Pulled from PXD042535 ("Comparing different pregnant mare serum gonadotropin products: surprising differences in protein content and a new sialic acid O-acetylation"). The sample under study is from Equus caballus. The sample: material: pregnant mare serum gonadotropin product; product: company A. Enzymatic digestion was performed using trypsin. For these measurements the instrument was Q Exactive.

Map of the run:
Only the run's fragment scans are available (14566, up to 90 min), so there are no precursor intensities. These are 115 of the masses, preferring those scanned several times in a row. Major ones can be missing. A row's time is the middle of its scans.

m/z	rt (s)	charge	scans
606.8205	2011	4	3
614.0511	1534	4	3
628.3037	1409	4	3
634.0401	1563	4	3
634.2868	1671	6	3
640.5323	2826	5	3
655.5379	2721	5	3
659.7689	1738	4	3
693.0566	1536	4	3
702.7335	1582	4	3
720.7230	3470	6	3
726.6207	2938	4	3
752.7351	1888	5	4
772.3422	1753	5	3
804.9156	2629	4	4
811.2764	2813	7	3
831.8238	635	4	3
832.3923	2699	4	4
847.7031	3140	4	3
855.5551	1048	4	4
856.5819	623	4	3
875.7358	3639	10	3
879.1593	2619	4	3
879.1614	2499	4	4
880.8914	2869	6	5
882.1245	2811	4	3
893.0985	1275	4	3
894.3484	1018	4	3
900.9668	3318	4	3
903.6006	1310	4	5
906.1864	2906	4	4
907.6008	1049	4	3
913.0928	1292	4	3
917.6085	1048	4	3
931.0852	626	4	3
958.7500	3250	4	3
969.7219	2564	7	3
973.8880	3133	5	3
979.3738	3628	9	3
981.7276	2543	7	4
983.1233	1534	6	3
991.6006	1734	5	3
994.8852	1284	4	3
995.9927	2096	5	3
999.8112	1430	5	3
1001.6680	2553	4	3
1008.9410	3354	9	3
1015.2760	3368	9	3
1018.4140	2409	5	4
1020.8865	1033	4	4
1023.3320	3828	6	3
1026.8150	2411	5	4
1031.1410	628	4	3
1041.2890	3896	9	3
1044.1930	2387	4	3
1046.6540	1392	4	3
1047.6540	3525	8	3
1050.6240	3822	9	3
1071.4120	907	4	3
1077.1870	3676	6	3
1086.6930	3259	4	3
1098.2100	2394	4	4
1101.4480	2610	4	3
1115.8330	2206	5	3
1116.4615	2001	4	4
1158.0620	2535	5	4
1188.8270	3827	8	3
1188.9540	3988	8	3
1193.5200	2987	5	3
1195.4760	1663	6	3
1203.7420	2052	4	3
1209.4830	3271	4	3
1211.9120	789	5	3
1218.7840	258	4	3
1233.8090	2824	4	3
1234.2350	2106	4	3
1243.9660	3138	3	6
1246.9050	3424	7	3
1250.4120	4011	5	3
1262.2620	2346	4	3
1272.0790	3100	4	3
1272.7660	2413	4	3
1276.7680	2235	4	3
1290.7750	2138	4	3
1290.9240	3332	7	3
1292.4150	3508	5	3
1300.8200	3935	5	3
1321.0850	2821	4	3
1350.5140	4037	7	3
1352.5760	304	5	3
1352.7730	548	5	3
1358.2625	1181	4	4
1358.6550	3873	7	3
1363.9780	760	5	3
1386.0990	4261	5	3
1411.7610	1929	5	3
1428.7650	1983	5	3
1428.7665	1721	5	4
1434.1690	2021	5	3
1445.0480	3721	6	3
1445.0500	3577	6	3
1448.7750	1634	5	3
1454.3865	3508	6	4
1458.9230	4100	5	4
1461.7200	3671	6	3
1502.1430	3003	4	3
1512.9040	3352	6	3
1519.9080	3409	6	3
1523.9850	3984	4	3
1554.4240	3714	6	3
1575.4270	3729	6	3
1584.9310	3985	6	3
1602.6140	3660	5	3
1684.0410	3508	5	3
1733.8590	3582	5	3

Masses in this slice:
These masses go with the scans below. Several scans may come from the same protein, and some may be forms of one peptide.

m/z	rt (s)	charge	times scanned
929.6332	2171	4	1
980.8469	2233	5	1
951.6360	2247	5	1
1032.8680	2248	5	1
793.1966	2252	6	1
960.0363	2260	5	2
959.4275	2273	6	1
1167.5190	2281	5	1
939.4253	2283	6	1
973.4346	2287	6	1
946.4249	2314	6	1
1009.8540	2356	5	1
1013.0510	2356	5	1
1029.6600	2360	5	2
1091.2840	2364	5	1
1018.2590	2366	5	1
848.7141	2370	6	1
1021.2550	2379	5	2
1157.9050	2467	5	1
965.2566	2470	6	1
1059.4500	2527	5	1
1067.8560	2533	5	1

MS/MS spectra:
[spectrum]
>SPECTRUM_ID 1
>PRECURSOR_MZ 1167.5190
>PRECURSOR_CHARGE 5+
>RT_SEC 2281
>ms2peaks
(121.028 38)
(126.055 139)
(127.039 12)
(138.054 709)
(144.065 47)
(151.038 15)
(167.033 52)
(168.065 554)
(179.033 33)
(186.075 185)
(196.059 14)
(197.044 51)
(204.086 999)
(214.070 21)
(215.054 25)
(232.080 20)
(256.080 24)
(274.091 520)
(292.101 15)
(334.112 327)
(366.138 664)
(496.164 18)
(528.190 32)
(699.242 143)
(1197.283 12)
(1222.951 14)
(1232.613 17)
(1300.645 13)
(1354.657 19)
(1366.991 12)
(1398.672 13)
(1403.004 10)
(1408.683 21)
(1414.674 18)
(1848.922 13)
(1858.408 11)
Best hit: unidentified

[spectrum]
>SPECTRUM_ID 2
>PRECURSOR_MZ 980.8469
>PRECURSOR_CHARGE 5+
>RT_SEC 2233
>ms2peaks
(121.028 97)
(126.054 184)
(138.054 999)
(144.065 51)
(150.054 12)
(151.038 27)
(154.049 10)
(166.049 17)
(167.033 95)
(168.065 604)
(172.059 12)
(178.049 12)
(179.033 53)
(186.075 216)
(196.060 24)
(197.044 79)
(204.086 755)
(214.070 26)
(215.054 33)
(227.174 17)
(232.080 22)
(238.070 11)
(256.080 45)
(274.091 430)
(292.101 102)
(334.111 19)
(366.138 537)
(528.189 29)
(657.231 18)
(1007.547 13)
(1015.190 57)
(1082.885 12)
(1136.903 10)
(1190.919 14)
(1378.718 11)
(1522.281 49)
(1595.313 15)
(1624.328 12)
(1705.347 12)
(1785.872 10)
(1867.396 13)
Best hit: not identified

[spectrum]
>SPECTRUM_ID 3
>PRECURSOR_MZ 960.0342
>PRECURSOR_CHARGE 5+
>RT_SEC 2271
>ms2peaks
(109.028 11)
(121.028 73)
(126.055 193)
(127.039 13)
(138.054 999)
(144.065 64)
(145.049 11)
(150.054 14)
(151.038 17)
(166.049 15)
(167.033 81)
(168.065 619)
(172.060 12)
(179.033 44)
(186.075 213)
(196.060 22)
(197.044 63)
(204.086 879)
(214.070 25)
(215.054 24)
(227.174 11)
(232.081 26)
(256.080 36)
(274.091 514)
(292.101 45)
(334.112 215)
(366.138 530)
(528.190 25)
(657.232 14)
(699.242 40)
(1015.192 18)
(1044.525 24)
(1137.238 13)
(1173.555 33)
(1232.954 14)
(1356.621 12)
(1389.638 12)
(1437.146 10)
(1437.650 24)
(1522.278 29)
Best hit: unassigned

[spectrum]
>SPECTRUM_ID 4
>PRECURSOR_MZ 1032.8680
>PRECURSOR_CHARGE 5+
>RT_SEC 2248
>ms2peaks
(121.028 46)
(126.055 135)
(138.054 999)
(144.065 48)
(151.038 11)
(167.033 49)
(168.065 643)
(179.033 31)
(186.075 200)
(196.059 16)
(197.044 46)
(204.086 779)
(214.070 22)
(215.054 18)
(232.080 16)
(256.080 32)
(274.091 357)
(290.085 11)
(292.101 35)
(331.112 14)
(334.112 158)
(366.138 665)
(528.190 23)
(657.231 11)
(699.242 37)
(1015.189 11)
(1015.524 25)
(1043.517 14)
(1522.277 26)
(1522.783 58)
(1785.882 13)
Best hit: no reliable match

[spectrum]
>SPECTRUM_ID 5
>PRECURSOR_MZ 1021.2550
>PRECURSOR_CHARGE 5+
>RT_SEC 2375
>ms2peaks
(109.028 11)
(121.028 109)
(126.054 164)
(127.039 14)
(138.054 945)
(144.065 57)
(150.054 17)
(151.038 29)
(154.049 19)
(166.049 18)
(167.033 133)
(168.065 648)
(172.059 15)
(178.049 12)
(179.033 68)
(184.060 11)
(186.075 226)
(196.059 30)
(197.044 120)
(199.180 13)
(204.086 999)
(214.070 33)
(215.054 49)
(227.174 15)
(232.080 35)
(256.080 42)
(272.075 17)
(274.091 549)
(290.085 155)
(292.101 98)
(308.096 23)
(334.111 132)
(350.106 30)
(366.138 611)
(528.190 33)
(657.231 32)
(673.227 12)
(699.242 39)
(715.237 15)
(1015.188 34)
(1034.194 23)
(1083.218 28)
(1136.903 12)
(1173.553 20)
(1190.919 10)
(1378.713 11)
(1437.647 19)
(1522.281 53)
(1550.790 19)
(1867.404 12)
Best hit: unidentified

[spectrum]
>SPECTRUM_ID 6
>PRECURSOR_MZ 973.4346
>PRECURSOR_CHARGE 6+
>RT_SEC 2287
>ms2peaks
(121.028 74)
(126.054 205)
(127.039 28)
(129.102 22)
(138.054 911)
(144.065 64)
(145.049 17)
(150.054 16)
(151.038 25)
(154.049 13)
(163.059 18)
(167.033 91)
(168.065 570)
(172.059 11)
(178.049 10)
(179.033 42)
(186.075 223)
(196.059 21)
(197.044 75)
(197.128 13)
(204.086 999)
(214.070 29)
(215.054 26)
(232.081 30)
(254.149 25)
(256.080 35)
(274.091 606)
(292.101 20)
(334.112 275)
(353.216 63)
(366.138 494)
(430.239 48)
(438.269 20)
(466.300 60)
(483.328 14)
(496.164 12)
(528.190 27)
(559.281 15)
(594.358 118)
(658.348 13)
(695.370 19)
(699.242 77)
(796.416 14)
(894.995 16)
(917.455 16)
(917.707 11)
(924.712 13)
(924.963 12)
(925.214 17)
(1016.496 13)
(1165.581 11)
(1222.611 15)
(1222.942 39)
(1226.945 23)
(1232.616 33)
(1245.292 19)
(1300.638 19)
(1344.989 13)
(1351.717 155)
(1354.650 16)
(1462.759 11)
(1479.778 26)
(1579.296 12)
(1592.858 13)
Best hit: unknown

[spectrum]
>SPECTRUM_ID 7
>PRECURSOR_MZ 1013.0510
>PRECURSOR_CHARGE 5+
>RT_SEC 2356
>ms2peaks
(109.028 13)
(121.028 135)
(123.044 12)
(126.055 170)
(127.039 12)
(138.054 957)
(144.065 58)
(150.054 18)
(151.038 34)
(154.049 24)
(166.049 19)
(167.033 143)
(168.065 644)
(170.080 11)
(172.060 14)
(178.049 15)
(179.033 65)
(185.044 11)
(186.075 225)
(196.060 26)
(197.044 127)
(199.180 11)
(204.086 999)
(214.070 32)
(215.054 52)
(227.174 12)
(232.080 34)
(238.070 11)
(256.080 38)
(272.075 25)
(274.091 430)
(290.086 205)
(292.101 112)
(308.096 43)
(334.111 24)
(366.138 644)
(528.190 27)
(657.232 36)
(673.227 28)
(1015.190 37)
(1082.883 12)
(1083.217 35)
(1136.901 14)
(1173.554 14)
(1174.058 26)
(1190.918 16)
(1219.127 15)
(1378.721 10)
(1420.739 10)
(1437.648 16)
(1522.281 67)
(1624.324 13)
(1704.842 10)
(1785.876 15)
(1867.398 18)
Best hit: no confident match

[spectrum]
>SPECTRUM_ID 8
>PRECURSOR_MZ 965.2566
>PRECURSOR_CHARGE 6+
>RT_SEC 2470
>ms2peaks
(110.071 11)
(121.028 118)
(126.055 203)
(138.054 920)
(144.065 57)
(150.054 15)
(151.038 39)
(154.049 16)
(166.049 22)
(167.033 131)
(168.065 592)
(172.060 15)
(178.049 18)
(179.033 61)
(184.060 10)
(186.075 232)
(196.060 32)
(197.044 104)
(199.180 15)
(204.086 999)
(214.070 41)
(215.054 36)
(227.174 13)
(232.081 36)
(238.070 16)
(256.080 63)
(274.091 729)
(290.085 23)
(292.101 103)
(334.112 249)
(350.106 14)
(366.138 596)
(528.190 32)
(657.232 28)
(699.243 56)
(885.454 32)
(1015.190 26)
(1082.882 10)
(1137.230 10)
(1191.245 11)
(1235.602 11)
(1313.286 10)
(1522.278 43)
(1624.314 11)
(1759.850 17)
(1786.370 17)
Best hit: no confident match

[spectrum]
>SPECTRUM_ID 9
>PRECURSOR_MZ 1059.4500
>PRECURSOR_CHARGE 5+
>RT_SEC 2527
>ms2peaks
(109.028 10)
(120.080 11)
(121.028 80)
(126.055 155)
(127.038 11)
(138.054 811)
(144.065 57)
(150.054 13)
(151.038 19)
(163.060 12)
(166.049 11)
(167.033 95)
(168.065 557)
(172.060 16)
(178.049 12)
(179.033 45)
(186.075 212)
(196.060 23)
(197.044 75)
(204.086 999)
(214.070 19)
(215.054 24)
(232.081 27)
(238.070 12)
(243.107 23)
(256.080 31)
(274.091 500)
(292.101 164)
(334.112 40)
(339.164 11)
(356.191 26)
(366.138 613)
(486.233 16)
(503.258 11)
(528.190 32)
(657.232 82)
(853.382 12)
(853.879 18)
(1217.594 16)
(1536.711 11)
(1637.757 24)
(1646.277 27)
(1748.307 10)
Best hit: unassigned

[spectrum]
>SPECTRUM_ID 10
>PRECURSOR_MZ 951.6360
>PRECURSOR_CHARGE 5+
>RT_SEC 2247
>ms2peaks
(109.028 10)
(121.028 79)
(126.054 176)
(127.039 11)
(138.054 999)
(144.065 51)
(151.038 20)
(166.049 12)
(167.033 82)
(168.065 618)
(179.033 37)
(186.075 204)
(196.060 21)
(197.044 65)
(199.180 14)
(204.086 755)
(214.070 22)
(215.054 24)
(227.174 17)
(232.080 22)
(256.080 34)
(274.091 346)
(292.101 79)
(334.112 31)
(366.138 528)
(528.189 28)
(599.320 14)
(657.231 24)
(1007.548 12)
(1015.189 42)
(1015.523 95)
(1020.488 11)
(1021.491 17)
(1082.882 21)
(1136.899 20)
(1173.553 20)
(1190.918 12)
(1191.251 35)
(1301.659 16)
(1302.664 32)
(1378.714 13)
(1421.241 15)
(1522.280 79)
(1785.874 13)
Best hit: not identified

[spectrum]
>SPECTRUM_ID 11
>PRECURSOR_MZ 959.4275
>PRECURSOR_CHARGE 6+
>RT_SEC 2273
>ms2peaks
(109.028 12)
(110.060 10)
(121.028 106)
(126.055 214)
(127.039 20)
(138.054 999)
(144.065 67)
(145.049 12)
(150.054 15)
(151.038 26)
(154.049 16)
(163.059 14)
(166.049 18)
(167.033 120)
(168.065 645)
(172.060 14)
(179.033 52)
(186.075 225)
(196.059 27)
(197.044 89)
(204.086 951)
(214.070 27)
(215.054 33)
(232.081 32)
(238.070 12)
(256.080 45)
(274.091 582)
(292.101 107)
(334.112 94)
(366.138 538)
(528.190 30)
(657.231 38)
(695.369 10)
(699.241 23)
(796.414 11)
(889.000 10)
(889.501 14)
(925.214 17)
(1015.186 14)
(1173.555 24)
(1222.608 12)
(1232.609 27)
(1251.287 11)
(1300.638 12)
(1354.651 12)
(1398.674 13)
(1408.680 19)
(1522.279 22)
Best hit: no reliable match

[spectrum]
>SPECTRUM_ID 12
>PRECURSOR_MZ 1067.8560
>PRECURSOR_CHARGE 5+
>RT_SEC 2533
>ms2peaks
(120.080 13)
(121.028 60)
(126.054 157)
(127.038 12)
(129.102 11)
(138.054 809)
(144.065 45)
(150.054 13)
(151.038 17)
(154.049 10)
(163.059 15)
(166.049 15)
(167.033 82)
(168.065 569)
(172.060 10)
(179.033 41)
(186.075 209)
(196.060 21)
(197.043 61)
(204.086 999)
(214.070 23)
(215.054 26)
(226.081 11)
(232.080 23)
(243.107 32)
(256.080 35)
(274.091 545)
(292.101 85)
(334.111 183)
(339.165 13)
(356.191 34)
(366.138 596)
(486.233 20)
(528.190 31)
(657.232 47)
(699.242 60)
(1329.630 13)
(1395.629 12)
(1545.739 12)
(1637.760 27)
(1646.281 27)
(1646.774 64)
Best hit: no peptide assigned

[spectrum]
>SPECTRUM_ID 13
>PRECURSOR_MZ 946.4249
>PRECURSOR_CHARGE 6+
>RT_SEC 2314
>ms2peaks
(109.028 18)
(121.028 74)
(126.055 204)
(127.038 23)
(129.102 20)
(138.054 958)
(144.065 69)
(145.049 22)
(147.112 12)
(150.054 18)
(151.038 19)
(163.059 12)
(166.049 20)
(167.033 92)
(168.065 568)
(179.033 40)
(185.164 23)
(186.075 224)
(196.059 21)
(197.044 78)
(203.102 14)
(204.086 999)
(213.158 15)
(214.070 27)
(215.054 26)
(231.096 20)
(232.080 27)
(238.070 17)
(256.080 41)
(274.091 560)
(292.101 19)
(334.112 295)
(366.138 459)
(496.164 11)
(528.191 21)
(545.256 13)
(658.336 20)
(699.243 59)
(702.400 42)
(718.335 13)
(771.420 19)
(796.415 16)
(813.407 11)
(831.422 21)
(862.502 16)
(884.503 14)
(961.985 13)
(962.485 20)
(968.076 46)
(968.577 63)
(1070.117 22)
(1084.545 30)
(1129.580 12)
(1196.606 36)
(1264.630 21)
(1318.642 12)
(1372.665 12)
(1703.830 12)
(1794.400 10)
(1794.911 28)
Best hit: unknown

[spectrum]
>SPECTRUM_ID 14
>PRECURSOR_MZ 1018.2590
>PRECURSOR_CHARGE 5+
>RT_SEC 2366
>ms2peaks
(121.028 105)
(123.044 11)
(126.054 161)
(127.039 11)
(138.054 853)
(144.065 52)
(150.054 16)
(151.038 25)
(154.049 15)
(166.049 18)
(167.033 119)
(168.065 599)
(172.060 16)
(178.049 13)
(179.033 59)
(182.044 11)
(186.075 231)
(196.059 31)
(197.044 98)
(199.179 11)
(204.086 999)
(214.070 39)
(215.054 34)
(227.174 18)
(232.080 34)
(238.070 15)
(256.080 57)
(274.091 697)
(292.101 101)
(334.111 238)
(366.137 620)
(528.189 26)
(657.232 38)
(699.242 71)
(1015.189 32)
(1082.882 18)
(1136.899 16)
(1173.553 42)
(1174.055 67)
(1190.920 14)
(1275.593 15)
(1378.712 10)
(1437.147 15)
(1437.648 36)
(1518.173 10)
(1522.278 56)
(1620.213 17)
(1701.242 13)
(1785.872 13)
Best hit: no reliable match

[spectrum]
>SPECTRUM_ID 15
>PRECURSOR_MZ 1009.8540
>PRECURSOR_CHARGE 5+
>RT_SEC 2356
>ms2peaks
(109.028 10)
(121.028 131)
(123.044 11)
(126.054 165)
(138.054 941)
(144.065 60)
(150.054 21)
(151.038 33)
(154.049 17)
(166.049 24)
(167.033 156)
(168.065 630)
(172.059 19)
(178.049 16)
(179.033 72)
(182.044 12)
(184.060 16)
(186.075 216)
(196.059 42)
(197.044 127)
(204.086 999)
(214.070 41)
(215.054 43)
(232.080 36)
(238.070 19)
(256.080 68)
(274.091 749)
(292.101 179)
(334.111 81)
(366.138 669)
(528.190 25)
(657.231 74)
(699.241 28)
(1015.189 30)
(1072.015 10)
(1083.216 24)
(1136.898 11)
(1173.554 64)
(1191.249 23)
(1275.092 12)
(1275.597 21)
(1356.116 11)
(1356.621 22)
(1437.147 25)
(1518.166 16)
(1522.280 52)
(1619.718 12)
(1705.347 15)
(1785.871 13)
Best hit: unidentified

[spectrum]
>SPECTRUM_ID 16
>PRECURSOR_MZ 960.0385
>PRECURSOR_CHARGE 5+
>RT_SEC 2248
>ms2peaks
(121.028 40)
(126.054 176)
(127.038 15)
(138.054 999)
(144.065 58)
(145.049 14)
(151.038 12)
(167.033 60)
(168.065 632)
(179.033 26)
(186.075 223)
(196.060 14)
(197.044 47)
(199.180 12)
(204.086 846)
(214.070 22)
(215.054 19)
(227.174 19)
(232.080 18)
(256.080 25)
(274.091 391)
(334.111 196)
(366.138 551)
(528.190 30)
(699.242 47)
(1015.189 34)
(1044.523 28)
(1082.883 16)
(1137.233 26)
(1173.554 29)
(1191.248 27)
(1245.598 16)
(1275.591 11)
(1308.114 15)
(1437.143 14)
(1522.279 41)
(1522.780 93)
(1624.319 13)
Best hit: none found

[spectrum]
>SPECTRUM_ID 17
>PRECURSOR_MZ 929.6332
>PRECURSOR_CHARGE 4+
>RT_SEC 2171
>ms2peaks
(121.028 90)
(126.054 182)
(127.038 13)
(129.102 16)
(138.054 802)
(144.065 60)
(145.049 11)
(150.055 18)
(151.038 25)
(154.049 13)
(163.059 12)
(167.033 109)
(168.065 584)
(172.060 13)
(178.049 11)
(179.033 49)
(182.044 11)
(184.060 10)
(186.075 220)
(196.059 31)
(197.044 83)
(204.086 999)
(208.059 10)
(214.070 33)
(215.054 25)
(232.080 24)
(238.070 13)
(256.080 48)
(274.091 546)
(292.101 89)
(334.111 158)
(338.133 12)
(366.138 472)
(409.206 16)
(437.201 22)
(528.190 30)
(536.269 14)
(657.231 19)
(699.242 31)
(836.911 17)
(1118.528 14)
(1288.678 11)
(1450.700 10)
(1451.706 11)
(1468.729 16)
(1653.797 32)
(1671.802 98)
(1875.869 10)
Best hit: unknown

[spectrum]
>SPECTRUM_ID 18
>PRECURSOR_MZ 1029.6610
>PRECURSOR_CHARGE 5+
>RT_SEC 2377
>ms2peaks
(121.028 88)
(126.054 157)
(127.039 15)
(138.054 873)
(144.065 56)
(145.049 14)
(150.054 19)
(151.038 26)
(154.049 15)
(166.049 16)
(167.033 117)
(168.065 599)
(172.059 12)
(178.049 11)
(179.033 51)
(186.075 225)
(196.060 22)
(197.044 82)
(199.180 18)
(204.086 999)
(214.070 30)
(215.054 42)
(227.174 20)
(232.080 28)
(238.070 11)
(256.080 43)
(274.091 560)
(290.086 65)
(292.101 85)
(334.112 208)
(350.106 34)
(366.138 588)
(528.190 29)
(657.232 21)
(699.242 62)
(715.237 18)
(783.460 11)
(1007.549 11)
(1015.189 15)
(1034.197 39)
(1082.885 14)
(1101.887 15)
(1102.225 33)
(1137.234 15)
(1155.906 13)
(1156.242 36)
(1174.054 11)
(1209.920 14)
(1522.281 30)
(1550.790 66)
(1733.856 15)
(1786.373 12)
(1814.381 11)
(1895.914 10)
Best hit: unidentified

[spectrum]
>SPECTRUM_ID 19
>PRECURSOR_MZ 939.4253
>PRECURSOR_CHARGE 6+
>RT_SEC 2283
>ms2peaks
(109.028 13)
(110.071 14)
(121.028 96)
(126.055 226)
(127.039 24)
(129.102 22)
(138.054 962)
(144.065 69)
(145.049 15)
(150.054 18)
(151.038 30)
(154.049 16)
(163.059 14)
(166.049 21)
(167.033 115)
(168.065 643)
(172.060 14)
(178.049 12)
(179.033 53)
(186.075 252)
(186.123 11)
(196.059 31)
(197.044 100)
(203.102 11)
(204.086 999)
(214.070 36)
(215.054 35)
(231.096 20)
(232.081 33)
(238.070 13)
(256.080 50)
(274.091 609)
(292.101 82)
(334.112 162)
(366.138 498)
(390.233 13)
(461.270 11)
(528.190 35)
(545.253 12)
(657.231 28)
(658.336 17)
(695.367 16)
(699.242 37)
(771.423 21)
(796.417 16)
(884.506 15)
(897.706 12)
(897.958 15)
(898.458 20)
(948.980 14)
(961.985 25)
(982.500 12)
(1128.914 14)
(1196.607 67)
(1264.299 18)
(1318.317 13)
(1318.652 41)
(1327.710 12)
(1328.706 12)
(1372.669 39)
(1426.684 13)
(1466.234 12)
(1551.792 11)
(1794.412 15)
Best hit: TEEGKLLLSQLDSHPHHPAVVN[Glycan:HexNAc5Hex4NeuAc2]WTSFASGVK isolated at M+1
ID confidence: 0.90
Close rivals: nothing close
Marked peaks: 390.233 is y4 | 461.270 is y5 | 695.367 is y7 | 796.417 is y8 | 982.500 is y9 | 231.096 is b2 | 545.253 is b5 | 658.336 is b6 | 771.423 is b7 | 884.506 is b8 | 1327.710 is b12 | 1551.792 is b14 | 961.985 is b17 2+ | 129.102 is y1-H2O | 203.102 is a2 | 138.054 is ox HexNAc fragment | 144.065 is ox HexNAc fragment | 168.065 is ox HexNAc-2H2O | 186.075 is ox HexNAc-H2O | 204.086 is ox HexNAc | 274.091 is ox NeuAc-H2O | 292.101 is ox NeuAc | 366.138 is ox HexHexNAc | 528.190 is ox Hex2HexNAc | 657.231 is ox HexHexNAcNeuAc | 897.706 is Y1 4+ | 1128.914 is Y0 3+ | 1196.607 is Y1 3+ | 1264.299 is Y2 3+ | 1318.317 is Y3 3+ | 1794.412 is Y1 2+ | 186.123 is internal GK | 110.071 is H immonium | 897.958 is Y1 4+ 13C | 1318.652 is Y3 3+ 13C | 1328.706 is b12 13C

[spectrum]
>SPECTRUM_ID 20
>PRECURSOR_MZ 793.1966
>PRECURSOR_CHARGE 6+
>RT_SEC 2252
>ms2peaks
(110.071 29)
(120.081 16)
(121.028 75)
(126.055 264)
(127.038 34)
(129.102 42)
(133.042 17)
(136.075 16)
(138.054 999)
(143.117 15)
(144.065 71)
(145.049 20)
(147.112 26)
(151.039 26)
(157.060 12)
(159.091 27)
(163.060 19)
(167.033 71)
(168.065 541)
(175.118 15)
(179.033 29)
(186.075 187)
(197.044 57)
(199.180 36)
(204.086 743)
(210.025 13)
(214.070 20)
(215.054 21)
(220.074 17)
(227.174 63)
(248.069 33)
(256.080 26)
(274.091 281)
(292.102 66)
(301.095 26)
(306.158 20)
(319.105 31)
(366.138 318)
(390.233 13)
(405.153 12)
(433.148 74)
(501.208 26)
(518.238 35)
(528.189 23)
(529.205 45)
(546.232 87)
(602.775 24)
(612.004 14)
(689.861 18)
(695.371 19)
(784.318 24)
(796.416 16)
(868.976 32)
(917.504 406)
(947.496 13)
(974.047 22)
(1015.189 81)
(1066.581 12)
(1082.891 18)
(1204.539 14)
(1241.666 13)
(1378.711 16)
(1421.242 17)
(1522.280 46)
Best hit: LLLSQLDSHPHHPAVVN[Glycan:HexNAc4Hex5NeuAc1]WTSFASGVK
ID confidence: 0.90
Close rivals: nothing close
Marked peaks: 147.112 is y1 | 390.233 is y4 | 695.371 is y7 | 796.416 is y8 | 227.174 is b2 | 1241.666 is b11 | 1378.711 is b12 | 689.861 is b12 2+ | 129.102 is y1-H2O | 199.180 is a2 | 138.054 is ox HexNAc fragment | 144.065 is ox HexNAc fragment | 168.065 is ox HexNAc-2H2O | 186.075 is ox HexNAc-H2O | 204.086 is ox HexNAc | 274.091 is ox NeuAc-H2O | 292.102 is ox NeuAc | 366.138 is ox HexHexNAc | 528.189 is ox Hex2HexNAc | 947.496 is Y0 3+ | 1015.189 is Y1 3+ | 1082.891 is Y2 3+ | 1522.280 is Y1 2+ | 110.071 is H immonium | 120.081 is F immonium | 159.091 is W immonium

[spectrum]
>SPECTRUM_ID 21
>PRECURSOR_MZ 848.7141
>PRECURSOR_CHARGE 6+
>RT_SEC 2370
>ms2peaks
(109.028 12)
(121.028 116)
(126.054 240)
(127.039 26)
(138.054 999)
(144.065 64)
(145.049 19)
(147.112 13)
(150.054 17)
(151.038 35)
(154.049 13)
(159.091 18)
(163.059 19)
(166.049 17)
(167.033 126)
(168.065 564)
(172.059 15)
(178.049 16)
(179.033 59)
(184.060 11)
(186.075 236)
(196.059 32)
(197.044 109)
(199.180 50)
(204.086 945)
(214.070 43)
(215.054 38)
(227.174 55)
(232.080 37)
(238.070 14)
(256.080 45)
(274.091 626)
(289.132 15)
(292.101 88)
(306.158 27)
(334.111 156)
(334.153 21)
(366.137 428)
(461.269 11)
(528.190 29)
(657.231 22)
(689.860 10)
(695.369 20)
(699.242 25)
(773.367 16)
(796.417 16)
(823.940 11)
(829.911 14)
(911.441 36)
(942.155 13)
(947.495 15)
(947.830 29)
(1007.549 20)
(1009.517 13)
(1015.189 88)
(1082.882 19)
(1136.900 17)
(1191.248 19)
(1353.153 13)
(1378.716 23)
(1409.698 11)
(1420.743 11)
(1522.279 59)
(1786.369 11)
Best hit: LLLSQLDSHPHHPAVVNWTSFASGVK, glycosylated (about 2247 Da of glycan, composition uncertain)
ID confidence: 0.90
Close rivals: nothing close
Marked peaks: 147.112 is y1 | 461.269 is y5 | 695.369 is y7 | 796.417 is y8 | 227.174 is b2 | 1007.549 is b9 | 1378.716 is b12 | 689.860 is b12 2+ | 199.180 is a2 | 138.054 is ox HexNAc fragment | 144.065 is ox HexNAc fragment | 168.065 is ox HexNAc-2H2O | 186.075 is ox HexNAc-H2O | 204.086 is ox HexNAc | 274.091 is ox NeuAc-H2O | 292.101 is ox NeuAc | 366.137 is ox HexHexNAc | 528.190 is ox Hex2HexNAc | 657.231 is ox HexHexNAcNeuAc | 947.495 is Y0 3+ | 1015.189 is Y1 3+ | 1082.882 is Y2 3+ | 1136.900 is Y3 3+ | 1420.743 is Y0 2+ | 1522.279 is Y1 2+ | 159.091 is W immonium | 947.830 is Y0 3+ 13C

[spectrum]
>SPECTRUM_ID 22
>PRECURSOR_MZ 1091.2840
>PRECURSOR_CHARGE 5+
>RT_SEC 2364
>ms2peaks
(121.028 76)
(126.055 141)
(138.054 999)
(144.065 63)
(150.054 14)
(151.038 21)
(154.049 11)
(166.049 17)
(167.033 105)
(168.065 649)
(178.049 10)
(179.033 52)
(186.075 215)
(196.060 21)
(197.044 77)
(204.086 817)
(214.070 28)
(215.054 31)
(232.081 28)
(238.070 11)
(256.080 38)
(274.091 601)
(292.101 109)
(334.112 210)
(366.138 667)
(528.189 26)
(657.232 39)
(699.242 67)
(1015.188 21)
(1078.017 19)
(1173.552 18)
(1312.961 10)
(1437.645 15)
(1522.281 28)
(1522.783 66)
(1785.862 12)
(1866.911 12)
Best hit: no confident match

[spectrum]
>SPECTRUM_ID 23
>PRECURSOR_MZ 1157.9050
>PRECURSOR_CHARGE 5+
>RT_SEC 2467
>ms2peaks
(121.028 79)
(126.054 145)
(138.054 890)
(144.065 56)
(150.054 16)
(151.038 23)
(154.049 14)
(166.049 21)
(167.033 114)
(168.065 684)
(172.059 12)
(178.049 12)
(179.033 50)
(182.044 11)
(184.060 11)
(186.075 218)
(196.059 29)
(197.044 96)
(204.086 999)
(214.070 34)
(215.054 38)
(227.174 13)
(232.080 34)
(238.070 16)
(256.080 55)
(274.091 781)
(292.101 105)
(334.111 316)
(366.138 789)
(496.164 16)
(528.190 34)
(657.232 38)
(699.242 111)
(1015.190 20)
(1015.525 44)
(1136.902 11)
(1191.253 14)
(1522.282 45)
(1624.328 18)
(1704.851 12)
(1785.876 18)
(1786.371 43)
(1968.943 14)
Best hit: unknown

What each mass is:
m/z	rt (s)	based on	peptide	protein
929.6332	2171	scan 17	unlabelled	-
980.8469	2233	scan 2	unlabelled	-
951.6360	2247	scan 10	unlabelled	-
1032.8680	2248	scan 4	unlabelled	-
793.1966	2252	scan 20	LLLSQLDSHPHHPAVVN[Glycan:HexNAc4Hex5NeuAc1]WTSFASGVK	VNN1
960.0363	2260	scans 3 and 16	unlabelled	-
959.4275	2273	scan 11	unlabelled	-
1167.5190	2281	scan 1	unlabelled	-
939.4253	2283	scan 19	TEEGKLLLSQLDSHPHHPAVVN[Glycan:HexNAc5Hex4NeuAc2]WTSFASGVK isolated at M+1	VNN1
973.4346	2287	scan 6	unlabelled	-
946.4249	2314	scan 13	unlabelled	-
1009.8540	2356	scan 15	unlabelled	-
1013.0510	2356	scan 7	unlabelled	-
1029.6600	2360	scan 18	unlabelled	-
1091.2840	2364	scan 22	unlabelled	-
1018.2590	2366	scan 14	unlabelled	-
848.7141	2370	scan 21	LLLSQLDSHPHHPAVVNWTSFASGVK carrying about 2247 Da of N-glycan of unsettled composition	VNN1
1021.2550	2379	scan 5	unlabelled	-
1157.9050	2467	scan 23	unlabelled	-
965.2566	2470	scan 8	unlabelled	-
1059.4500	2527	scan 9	unlabelled	-
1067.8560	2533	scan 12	unlabelled	-

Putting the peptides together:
- Scans 19, 20 and 21: 2 peptides of Pantetheinase (VNN1, F6Z129). These scans cover residues 295-325 of its 516 residues.